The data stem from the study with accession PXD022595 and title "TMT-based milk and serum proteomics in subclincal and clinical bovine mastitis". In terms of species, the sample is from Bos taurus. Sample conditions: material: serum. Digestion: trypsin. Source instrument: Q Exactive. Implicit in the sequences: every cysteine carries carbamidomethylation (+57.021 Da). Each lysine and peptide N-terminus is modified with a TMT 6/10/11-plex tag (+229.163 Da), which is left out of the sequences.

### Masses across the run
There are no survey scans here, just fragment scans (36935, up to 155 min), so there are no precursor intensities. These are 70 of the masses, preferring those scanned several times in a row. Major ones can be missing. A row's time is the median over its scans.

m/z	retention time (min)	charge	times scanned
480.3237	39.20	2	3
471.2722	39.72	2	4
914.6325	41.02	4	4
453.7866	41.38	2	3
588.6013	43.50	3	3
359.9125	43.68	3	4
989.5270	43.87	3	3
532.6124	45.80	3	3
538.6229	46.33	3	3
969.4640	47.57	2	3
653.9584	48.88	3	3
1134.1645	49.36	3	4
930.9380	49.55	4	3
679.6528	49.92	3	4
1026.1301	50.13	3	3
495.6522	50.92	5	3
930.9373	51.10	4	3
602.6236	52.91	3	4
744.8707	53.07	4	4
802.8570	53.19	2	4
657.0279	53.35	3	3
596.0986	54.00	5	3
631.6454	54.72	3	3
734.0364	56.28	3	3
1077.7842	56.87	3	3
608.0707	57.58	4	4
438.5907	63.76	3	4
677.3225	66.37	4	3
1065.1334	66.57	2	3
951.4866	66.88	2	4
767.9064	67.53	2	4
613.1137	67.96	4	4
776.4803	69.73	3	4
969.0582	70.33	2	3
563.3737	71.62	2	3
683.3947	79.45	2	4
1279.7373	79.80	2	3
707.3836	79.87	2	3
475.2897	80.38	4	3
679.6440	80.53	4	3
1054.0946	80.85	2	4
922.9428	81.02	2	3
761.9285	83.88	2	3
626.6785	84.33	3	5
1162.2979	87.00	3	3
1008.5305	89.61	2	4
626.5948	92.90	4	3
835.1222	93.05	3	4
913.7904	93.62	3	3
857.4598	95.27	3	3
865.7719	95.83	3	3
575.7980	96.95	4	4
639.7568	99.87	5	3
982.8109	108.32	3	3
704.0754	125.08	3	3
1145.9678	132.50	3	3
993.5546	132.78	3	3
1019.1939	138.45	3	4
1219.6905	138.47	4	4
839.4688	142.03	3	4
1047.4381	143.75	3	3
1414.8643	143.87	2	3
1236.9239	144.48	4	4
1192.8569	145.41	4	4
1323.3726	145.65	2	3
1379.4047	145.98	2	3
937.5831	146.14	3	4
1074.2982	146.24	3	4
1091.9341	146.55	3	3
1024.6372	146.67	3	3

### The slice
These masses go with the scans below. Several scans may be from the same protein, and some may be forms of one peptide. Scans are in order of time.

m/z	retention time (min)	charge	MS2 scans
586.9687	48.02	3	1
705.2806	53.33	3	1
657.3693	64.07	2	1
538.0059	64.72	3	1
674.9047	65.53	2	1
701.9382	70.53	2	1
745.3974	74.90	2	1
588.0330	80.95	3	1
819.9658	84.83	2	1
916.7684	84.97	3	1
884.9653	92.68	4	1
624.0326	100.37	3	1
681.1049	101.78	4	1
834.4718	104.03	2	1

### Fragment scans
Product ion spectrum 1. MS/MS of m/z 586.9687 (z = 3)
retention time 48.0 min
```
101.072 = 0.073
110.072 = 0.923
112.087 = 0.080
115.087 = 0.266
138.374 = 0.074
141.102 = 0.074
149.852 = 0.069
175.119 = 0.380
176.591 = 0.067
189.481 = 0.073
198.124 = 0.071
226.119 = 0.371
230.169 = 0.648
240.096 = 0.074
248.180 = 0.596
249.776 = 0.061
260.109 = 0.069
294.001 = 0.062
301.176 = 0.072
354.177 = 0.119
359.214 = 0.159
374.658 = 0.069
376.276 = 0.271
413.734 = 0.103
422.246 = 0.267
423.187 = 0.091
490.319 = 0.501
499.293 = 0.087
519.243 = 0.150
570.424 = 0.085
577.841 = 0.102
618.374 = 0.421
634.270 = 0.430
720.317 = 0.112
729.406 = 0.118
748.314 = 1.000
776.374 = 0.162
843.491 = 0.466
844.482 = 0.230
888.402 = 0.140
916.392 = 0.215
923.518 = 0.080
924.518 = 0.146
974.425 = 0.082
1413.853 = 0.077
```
Peptide call: ECN(+0.98)NPAPQQGGK
Probability: 98%
Other candidates: none in contention
From: Complement component C6 (C6, Q29RU4)
Annotation: {"748.314": "b_4+", "230.169": "intact tag", "490.319": "y_3+", "843.491": "y_6+", "634.270": "b_3+", "618.374": "y_4+", "226.119": "PQ internal", "376.276": "y_1+", "422.246": "y_6++", "916.392": "b_6+", "359.214": "b_1+", "519.243": "b_2+", "888.402": "a_6+", "354.177": "PQQ internal", "729.406": "y_5-NH3+", "720.317": "a_4+", "413.734": "y_6-NH3++", "101.072": "Q immonium", "301.176": "y_4-NH3++", "198.124": "PQ-CO internal"}

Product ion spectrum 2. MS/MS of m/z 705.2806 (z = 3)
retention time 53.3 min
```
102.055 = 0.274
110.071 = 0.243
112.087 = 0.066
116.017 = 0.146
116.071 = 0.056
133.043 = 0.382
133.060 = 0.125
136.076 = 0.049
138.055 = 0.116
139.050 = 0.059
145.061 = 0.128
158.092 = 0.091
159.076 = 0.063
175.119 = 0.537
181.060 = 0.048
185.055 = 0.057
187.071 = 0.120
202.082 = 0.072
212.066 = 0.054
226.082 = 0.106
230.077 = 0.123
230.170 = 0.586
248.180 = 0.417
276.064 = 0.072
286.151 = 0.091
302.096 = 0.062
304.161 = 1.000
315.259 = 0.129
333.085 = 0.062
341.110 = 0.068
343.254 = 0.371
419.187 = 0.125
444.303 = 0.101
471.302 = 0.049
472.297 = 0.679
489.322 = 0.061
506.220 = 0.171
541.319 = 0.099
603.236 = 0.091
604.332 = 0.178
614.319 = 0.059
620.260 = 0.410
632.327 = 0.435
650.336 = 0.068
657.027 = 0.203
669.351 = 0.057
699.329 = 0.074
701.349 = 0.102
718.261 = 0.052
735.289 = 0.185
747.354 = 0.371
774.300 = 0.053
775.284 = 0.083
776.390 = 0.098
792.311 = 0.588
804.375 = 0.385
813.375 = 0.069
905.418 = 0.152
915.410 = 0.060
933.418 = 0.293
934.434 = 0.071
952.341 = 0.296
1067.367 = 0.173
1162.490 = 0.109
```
Peptide call: LECN(+0.98)GENDCGDNSDER
Probability: 99%
Other candidates: none in contention
From: Complement component C6 (C6, Q29RU4)
Annotation: {"304.161": "y_2+", "472.297": "b_2+", "792.311": "y_7+", "230.170": "intact tag", "175.119": "y_1+", "632.327": "b_3+", "620.260": "y_5+", "804.375": "b_5+", "133.043": "C(cam) immonium", "343.254": "b_1+", "747.354": "b_4+", "952.341": "y_8+", "933.418": "b_6+", "102.055": "E immonium", "735.289": "y_6+", "604.332": "a_3+", "1067.367": "y_9+", "506.220": "y_4+", "905.418": "a_6+", "315.259": "a_1+", "419.187": "y_3+", "230.077": "ND internal", "187.071": "GE internal", "1162.490": "b_8+", "444.303": "a_2+", "603.236": "y_5-NH3+", "286.151": "y_2-H2O+", "158.092": "y_1-NH3+", "775.284": "y_7-NH3+", "202.082": "NS internal", "276.064": "CN(+0.98) internal", "112.087": "R-NH3 immonium", "159.076": "GE-CO internal", "333.085": "CN(+0.98)G internal", "302.096": "N(+0.98)GE internal", "915.410": "b_6-H2O+", "614.319": "b_3-H2O+", "774.300": "y_7-H2O+", "718.261": "y_6-NH3+"}

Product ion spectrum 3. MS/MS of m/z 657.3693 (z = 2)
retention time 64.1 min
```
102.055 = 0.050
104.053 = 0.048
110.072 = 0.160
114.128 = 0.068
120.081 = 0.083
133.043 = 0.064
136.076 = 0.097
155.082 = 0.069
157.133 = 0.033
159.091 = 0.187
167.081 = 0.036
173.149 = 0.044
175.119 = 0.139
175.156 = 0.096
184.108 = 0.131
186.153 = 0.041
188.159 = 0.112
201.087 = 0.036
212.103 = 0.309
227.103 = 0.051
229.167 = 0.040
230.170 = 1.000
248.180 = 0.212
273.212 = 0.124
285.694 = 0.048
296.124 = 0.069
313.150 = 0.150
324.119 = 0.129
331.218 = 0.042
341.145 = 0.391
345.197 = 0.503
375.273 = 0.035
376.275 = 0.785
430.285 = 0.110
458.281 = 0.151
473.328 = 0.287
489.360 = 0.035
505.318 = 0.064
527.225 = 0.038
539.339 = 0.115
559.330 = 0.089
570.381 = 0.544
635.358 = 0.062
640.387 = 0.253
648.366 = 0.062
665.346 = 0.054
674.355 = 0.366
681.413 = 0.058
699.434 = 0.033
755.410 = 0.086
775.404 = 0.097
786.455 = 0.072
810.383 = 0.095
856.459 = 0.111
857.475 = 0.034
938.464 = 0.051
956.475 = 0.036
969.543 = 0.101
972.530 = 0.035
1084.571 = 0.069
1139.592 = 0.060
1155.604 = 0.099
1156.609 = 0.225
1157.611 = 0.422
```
Peptide call: DITDTYK
Probability: 99%
Other candidates: none in contention
From: Coagulation factor XIII A chain (F13A1, F1MW44)
Annotation: {"230.170": "intact tag", "376.275": "y_1+", "345.197": "b_1+", "674.355": "b_4+", "640.387": "y_3+", "458.281": "b_2+", "539.339": "y_2+", "856.459": "y_5+", "430.285": "a_2+", "969.543": "y_6+", "775.404": "b_5+", "136.076": "Y immonium", "559.330": "b_3+", "755.410": "y_4+", "648.366": "p-H2O++", "938.464": "b_6+"}

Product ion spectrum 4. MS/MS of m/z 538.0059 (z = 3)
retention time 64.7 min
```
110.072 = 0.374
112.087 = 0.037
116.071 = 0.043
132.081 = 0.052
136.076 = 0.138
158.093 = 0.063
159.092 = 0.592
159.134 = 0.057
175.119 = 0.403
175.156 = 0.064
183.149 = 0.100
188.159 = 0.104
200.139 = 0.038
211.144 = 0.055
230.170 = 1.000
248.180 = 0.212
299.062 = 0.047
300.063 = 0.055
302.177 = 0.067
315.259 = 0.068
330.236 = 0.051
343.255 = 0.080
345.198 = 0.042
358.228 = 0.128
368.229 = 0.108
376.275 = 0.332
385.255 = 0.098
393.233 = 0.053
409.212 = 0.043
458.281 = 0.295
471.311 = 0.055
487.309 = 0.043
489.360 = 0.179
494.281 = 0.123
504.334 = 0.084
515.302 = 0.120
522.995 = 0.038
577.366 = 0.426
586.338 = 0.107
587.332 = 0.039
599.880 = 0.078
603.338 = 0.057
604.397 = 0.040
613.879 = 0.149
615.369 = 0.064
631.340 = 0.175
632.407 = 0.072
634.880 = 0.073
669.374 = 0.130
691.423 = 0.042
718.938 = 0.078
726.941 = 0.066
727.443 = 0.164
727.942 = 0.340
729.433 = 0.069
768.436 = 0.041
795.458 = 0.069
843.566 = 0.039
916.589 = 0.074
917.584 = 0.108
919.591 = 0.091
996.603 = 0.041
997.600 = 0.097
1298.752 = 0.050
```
Peptide call: LDGPGVTKPLR picked at isotope +1
Probability: 99%
Other candidates: none in contention
From: Coagulation factor XIII A chain (F13A1, F1MW44)
Annotation: {"230.170": "intact tag", "577.366": "y_9++", "175.119": "y_1+", "458.281": "b_2+", "613.879": "b_8++", "669.374": "b_5+", "515.302": "b_3+", "368.229": "y_3-NH3+", "385.255": "y_3+", "343.255": "b_1+", "634.880": "y_10++", "315.259": "a_1+", "158.093": "y_1-NH3+", "487.309": "a_3+", "843.566": "y_5+", "112.087": "R-NH3 immonium"}

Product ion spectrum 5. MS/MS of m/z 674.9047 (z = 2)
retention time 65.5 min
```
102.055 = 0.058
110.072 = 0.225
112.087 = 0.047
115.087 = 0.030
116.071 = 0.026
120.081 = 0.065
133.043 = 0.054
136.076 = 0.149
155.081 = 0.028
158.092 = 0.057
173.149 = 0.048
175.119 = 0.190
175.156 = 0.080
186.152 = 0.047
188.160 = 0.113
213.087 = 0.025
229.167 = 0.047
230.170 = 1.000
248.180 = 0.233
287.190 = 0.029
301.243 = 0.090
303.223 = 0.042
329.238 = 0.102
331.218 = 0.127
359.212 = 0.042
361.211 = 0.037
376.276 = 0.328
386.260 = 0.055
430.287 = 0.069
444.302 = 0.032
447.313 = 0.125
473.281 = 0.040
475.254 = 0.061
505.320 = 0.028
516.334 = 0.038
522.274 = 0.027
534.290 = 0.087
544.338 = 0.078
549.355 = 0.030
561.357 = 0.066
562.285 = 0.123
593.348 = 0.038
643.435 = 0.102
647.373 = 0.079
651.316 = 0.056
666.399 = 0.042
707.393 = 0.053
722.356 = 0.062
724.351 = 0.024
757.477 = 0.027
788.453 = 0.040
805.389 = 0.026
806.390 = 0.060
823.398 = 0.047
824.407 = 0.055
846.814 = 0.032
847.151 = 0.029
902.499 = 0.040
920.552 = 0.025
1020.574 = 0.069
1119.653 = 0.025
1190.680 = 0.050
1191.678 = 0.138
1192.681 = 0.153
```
Peptide call: VGSAMINAK
Probability: 99%
Other candidates: none in contention
From: Coagulation factor XIII A chain (F13A1, F1MW44)
Annotation: {"230.170": "intact tag", "376.276": "y_1+", "447.313": "y_2+", "329.238": "b_1+", "301.243": "a_1+", "1020.574": "y_8+", "430.287": "y_2-NH3+", "561.357": "y_3+", "386.260": "b_2+", "788.453": "b_6+", "902.499": "b_7+"}

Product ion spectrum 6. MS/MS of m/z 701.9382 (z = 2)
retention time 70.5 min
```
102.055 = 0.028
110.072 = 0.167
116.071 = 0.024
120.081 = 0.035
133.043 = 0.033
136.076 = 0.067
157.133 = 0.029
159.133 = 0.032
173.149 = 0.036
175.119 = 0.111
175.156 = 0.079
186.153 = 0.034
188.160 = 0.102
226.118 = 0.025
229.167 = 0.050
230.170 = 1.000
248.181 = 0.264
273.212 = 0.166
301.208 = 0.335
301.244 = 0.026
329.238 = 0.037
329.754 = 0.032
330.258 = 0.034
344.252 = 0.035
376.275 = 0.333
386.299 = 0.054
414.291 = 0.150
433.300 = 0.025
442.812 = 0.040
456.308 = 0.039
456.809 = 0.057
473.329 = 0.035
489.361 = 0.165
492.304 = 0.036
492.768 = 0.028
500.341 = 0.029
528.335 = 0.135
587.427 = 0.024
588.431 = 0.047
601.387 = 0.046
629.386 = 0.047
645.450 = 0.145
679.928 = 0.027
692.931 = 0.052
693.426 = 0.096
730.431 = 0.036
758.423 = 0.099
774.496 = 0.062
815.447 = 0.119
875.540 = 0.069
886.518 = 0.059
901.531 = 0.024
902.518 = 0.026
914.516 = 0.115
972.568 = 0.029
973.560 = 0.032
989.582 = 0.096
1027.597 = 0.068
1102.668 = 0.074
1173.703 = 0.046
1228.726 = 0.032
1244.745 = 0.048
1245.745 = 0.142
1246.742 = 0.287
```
Peptide call: ALNTEGVLK
Probability: 99%
Other candidates: none in contention
From: Coagulation factor XIII A chain (F13A1, F1MW44)
Annotation: {"230.170": "intact tag", "301.208": "b_1+", "376.275": "y_1+", "273.212": "a_1+", "489.361": "y_2+", "414.291": "b_2+", "645.450": "y_4+", "528.335": "b_3+", "815.447": "b_6+", "914.516": "b_7+", "758.423": "b_5+", "989.582": "y_7+", "693.426": "p-NH3++", "1102.668": "y_8+", "875.540": "y_6+", "1027.597": "b_8+", "774.496": "y_5+", "886.518": "a_7+", "386.299": "a_2+", "692.931": "p-H2O++", "588.431": "y_3+", "629.386": "b_4+", "601.387": "a_4+", "730.431": "a_5+", "500.341": "a_3+", "102.055": "E immonium"}

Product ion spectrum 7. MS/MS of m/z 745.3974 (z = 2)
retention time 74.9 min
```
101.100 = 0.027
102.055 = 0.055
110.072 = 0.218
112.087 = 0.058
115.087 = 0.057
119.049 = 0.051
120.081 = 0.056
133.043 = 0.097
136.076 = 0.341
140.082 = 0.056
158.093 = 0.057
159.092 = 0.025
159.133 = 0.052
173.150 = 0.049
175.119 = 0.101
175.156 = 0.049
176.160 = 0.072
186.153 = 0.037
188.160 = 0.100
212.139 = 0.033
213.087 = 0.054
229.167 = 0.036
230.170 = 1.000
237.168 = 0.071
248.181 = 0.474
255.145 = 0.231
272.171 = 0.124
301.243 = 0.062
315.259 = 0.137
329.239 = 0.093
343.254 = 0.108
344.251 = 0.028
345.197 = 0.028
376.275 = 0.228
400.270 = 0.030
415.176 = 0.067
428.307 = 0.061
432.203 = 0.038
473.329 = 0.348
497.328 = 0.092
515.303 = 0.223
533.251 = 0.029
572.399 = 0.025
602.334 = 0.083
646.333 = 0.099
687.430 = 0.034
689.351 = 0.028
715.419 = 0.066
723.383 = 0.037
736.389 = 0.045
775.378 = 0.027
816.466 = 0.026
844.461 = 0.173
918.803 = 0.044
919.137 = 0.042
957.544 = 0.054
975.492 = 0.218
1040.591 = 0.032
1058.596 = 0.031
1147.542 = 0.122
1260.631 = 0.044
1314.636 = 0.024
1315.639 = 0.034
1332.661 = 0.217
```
Peptide call: IGDSIELTCPR
Probability: 99%
Other candidates: none in contention
From: Complement component C6 (C6, Q29RU4)
Annotation: {"230.170": "intact tag", "255.145": "y_2-NH3+", "515.303": "b_3+", "975.492": "y_8+", "844.461": "b_6+", "315.259": "a_1+", "272.171": "y_2+", "1147.542": "y_10+", "343.254": "b_1+", "175.119": "y_1+", "646.333": "y_5+", "133.043": "C(cam) immonium", "602.334": "b_4+", "415.176": "y_3-NH3+", "715.419": "b_5+", "112.087": "R-NH3 immonium", "158.093": "y_1-NH3+", "102.055": "E immonium", "957.544": "b_7+", "736.389": "p-H2O++", "432.203": "y_3+", "1040.591": "b_8-H2O+", "1058.596": "b_8+", "533.251": "y_4+", "775.378": "y_6+", "816.466": "a_6+"}

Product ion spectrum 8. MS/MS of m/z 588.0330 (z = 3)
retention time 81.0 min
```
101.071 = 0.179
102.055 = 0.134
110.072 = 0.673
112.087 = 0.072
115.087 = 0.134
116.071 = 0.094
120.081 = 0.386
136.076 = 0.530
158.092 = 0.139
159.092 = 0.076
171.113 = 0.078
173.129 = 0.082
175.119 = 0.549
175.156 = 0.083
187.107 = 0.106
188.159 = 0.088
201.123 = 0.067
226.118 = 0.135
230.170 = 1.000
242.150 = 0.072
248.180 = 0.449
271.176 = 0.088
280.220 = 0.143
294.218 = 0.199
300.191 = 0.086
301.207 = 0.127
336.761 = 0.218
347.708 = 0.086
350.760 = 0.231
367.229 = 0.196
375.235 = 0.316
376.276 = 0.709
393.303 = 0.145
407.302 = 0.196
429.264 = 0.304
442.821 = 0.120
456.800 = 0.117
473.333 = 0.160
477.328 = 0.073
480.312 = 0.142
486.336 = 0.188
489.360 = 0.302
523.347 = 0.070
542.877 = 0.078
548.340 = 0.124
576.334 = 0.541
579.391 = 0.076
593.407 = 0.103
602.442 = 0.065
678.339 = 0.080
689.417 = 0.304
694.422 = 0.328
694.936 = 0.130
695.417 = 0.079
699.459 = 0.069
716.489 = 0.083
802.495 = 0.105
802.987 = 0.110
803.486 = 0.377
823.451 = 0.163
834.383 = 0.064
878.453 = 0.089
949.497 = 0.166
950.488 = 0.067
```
Peptide call: KLIASLTSDSLR
Probability: 99%
Other candidates: none in contention
From: Coagulation factor XIII A chain (F13A1, F1MW44)
Annotation: {"230.170": "intact tag", "175.119": "y_1+", "375.235": "y_3+", "350.760": "b_2++", "294.218": "b_1++", "407.302": "b_3++", "486.336": "b_5++", "949.497": "y_9+", "158.092": "y_1-NH3+", "442.821": "b_4++", "593.407": "b_7++", "878.453": "y_8+", "271.176": "y_2-NH3+", "678.339": "y_6+", "542.877": "b_6++", "477.328": "b_5-H2O++", "112.087": "R-NH3 immonium"}

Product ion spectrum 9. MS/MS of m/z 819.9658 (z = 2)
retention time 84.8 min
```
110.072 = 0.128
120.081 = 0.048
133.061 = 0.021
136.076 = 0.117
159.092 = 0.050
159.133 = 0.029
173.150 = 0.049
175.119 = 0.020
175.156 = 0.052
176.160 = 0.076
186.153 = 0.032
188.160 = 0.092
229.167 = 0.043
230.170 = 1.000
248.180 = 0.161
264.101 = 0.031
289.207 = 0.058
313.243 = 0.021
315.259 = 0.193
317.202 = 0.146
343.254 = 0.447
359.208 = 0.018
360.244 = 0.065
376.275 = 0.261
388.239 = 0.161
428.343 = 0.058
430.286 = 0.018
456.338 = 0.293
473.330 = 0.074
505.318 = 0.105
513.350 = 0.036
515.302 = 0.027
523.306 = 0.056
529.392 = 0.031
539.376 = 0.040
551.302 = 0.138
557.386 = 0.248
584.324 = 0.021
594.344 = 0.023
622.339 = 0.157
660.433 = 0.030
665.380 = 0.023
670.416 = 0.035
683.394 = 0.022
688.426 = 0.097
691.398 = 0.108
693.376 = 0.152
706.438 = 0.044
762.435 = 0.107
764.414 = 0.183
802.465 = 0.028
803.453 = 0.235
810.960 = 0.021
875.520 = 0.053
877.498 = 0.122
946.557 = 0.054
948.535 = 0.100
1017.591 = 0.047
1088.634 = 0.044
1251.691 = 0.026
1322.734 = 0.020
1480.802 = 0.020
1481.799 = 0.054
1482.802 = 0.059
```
Peptide call: SAYAAALAWEK
Probability: 99%
Other candidates: none in contention
From: Complement component C6 (C6, Q29RU4)
Annotation: {"230.170": "intact tag", "376.275": "y_1+", "764.414": "b_6+", "388.239": "b_2+", "622.339": "b_4+", "693.376": "b_5+", "317.202": "b_1+", "551.302": "b_3+", "877.498": "b_7+", "136.076": "Y immonium", "691.398": "y_3+", "762.435": "y_4+", "505.318": "y_2+", "948.535": "b_8+", "360.244": "a_2+", "289.207": "a_1+", "523.306": "a_3+", "946.557": "y_6+", "875.520": "y_5+", "159.092": "W immonium", "1017.591": "y_7+", "1088.634": "y_8+", "1251.691": "y_9+", "665.380": "a_5+", "594.344": "a_4+", "810.960": "p-H2O++", "1322.734": "y_10+"}

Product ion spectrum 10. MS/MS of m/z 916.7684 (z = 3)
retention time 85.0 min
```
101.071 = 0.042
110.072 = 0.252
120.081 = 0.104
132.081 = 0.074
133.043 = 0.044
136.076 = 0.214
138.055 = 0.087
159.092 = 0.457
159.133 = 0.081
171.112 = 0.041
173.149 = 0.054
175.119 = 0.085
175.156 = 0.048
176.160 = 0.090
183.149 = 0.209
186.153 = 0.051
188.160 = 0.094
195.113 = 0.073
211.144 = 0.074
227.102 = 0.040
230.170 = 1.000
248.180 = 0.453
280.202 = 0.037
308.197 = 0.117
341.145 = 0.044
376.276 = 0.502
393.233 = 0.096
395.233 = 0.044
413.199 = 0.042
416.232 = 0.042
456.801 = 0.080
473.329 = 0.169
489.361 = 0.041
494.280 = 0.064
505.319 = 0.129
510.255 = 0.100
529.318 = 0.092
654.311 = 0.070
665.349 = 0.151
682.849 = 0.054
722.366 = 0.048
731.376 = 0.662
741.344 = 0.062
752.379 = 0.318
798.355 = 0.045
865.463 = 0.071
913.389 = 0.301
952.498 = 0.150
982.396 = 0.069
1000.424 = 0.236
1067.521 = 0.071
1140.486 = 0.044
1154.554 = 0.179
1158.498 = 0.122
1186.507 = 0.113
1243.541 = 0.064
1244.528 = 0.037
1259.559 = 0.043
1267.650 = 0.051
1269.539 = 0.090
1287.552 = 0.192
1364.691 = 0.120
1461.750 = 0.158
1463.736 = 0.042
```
Peptide call: YTCSGDSWTPPISDSLSCEK
Probability: 99%
Other candidates: none in contention
From: Complement component C6 (C6, Q29RU4)
Annotation: {"230.170": "intact tag", "731.376": "y_11++", "376.276": "y_1+", "159.092": "W immonium", "752.379": "y_4+", "913.389": "b_6+", "1000.424": "b_7+", "136.076": "Y immonium", "183.149": "PI-CO internal", "1287.552": "b_9+", "1154.554": "y_8+", "1461.750": "y_11+", "665.349": "y_3+", "952.498": "y_6+", "505.319": "y_2+", "1364.691": "y_10+", "308.197": "PPI internal", "1186.507": "b_8+", "510.255": "PPISD internal", "393.233": "b_1+", "1269.539": "b_9-H2O+", "211.144": "PI internal", "195.113": "PP internal", "865.463": "y_5+", "1067.521": "y_7+", "654.311": "b_3+", "494.280": "b_2+", "741.344": "b_4+", "682.849": "y_10++", "1267.650": "y_9+", "722.366": "y_11-H2O++", "133.043": "C(cam) immonium", "1259.559": "a_9+"}

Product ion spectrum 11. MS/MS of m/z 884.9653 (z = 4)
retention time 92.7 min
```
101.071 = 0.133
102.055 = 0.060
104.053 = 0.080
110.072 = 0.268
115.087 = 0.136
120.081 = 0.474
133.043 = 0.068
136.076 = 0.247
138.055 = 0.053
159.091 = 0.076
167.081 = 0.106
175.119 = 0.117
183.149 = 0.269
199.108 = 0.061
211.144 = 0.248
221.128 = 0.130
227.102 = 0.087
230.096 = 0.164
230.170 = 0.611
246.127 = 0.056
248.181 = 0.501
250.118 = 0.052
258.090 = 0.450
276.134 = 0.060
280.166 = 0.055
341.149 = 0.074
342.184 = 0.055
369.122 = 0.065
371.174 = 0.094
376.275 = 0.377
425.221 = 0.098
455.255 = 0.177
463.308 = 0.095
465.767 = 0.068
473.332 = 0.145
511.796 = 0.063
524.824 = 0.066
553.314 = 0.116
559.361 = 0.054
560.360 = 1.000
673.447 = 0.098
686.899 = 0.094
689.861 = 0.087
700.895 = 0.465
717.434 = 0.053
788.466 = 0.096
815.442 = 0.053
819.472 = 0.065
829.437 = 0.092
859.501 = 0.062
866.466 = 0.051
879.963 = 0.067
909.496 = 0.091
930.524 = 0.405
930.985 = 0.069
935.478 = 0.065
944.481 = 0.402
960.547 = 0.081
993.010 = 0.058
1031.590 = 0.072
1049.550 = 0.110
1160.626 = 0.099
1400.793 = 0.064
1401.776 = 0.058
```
Peptide call: SILRPSQFGGQPCTEPLMTFQPCIPSK picked at isotope +2
Probability: 90%
Other candidates: none in contention
From: Complement component C6 (C6, Q29RU4)
Annotation: {"560.360": "y_3+", "230.170": "intact tag", "120.081": "F immonium", "700.895": "b_11++", "258.090": "PC internal", "930.524": "y_6+", "944.481": "b_15++", "376.275": "y_1+", "183.149": "PL-CO internal", "211.144": "PL internal", "230.096": "PC-CO internal", "101.071": "Q immonium", "1049.550": "b_17++", "673.447": "y_4+", "463.308": "y_2+", "371.174": "PCI internal", "829.437": "b_13++", "227.102": "EP internal", "104.053": "M immonium", "133.043": "C(cam) immonium", "465.767": "y_6++", "879.963": "b_14++", "935.478": "b_15-H2O++", "1400.793": "b_11+", "199.108": "EP-CO internal", "102.055": "E immonium", "276.134": "QF internal", "993.010": "b_16++", "342.184": "PLM internal", "815.442": "y_12-H2O++"}

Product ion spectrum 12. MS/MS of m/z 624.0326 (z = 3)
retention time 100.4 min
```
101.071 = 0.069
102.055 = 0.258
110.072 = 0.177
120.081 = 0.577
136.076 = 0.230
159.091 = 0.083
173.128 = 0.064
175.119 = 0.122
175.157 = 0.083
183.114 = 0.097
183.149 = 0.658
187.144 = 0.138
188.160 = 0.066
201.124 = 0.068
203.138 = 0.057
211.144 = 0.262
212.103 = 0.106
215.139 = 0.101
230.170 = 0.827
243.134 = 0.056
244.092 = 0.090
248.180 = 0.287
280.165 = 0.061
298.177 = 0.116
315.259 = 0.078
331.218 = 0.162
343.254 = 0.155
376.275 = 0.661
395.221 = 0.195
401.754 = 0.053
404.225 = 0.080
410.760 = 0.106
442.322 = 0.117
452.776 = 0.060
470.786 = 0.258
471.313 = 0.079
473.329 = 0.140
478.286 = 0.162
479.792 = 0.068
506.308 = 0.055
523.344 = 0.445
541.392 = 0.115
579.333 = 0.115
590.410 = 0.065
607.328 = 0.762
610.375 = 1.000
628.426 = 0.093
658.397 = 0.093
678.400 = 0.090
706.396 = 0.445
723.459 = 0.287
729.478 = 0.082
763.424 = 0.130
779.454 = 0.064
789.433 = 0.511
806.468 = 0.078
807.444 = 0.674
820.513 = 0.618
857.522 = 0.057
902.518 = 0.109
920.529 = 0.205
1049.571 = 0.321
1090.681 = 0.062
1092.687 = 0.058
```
Peptide call: TFEVTLEPLSFK picked at isotope +1
Probability: 99%
Other candidates: none in contention
From: Coagulation factor XIII A chain (F13A1, F1MW44)
Annotation: {"610.375": "y_3+", "230.170": "intact tag", "607.328": "b_3+", "807.444": "b_5+", "376.275": "y_1+", "183.149": "PL-CO internal", "820.513": "y_5+", "120.081": "F immonium", "789.433": "b_5-H2O+", "523.344": "y_2+", "706.396": "b_4+", "1049.571": "b_7+", "723.459": "y_4+", "211.144": "PL internal", "102.055": "E immonium", "920.529": "b_6+", "331.218": "b_1+", "478.286": "b_2+", "187.144": "TL-CO internal", "298.177": "PLS internal", "579.333": "a_3+", "902.518": "b_6-H2O+", "410.760": "y_5++", "215.139": "TL internal", "183.114": "VT-H2O internal", "678.400": "a_4+", "201.124": "VT internal", "779.454": "a_5+", "173.128": "VT-CO internal", "280.165": "PLS-H2O internal", "243.134": "LE internal", "401.754": "y_5-H2O++"}

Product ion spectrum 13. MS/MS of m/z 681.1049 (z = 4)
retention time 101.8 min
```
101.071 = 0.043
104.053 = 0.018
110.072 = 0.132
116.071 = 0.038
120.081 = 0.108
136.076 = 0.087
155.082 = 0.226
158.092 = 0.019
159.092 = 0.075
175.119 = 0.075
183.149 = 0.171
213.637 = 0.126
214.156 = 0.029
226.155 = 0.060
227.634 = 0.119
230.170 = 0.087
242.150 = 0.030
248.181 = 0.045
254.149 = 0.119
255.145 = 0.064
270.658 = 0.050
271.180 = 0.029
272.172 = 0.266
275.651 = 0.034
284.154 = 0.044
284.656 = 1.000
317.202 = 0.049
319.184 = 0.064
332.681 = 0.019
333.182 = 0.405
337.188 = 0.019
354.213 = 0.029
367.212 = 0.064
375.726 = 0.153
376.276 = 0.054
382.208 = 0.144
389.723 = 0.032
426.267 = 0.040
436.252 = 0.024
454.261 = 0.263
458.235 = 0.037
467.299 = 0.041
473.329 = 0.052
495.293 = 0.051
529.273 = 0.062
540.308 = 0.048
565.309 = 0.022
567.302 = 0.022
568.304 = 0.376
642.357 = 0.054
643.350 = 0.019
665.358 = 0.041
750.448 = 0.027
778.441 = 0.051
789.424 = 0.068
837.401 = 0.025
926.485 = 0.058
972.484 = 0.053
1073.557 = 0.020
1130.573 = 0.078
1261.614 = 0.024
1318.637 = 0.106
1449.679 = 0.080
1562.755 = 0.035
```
Peptide call: SHNPIPGVQLMGMGFHFLAGEPR
Probability: 99%
Other candidates: none in contention
From: Complement component C6 (C6, Q29RU4)
Annotation: {"284.656": "b_3++", "333.182": "b_4++", "568.304": "b_3+", "272.172": "y_2+", "454.261": "b_2+", "155.082": "PG internal", "382.208": "PGVQ internal", "110.072": "H immonium", "227.634": "b_2++", "254.149": "PGV internal", "120.081": "F immonium", "1318.637": "y_12+", "230.170": "intact tag", "1449.679": "y_13+", "1130.573": "y_10+", "175.119": "y_1+", "789.424": "y_7+", "255.145": "y_2-NH3+", "529.273": "y_5+", "926.485": "y_8+", "642.357": "y_6+", "972.484": "y_18++", "778.441": "b_5+", "495.293": "PGVQL internal", "317.202": "b_1+", "540.308": "a_3+", "101.071": "Q immonium", "665.358": "b_4+", "426.267": "a_2+", "458.235": "y_4+", "1562.755": "y_14+", "275.651": "b_3-H2O++", "389.723": "b_5++", "242.150": "QL internal", "214.156": "QL-CO internal", "750.448": "a_5+", "837.401": "y_15-NH3++", "1261.614": "y_11+", "436.252": "b_2-H2O+", "1073.557": "y_9+", "158.092": "y_1-NH3+", "104.053": "M immonium"}

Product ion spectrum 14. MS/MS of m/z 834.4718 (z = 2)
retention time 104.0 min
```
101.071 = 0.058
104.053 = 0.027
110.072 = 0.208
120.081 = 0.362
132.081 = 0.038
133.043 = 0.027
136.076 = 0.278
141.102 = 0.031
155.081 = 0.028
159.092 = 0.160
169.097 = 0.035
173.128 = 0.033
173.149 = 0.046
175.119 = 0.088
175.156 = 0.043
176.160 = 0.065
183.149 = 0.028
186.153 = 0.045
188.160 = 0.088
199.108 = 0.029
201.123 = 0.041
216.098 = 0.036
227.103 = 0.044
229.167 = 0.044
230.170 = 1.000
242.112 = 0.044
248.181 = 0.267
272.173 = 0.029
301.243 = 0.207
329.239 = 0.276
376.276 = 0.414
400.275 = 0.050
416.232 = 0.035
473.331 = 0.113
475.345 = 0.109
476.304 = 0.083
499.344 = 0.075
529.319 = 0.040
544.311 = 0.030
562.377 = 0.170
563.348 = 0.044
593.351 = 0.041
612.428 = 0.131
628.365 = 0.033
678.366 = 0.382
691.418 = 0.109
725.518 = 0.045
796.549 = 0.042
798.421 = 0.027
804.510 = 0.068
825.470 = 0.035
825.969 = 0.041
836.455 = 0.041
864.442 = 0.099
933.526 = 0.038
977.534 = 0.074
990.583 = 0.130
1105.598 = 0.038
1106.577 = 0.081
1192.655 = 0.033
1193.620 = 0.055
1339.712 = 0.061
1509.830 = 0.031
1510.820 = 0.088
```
Peptide call: VFSDWLESVK
Probability: 99%
Other candidates: none in contention
From: Complement component C6 (C6, Q29RU4)
Annotation: {"230.170": "intact tag", "376.276": "y_1+", "678.366": "b_4+", "120.081": "F immonium", "329.239": "b_1+", "301.243": "a_1+", "562.377": "y_3+", "159.092": "W immonium", "990.583": "y_6+", "475.345": "y_2+", "691.418": "y_4+", "864.442": "b_5+", "476.304": "b_2+", "1106.577": "b_7+", "977.534": "b_6+", "804.510": "y_5+", "1339.712": "y_9+", "1193.620": "b_8+", "563.348": "b_3+", "836.455": "a_5+", "825.969": "p-NH3++", "1105.598": "y_7+", "825.470": "p-H2O++", "1192.655": "y_8+", "544.311": "y_7-H2O++"}

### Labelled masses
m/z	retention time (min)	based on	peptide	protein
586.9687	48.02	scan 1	ECN(+0.98)NPAPQQGGK	C6
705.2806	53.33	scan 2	LECN(+0.98)GENDCGDNSDER	C6
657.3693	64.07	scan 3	DITDTYK	F13A1
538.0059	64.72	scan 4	LDGPGVTKPLR picked at isotope +1	F13A1
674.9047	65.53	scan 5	VGSAMINAK	F13A1
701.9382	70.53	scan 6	ALNTEGVLK	F13A1
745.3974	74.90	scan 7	IGDSIELTCPR	C6
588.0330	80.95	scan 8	KLIASLTSDSLR	F13A1
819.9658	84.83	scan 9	SAYAAALAWEK	C6
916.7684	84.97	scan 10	YTCSGDSWTPPISDSLSCEK	C6
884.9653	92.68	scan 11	SILRPSQFGGQPCTEPLMTFQPCIPSK picked at isotope +2	C6
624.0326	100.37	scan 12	TFEVTLEPLSFK picked at isotope +1	F13A1
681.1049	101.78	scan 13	SHNPIPGVQLMGMGFHFLAGEPR	C6
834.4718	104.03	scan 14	VFSDWLESVK	C6

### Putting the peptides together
- Scans 1, 2, 7, 9, 10, 11, 13 and 14: 8 peptides of Complement component C6 (C6, Q29RU4). These scans cover residues 105-131, 156-171, 183-205, 449-459, 468-477, 588-599, 724-734 and 744-763 of its 932 residues.
- Scans 3, 4, 5, 6, 8 and 12: 6 peptides of Coagulation factor XIII A chain (F13A1, F1MW44). These scans cover residues 262-270, 477-483, 506-514, 573-584, 668-678 and 705-716 of its 732 residues.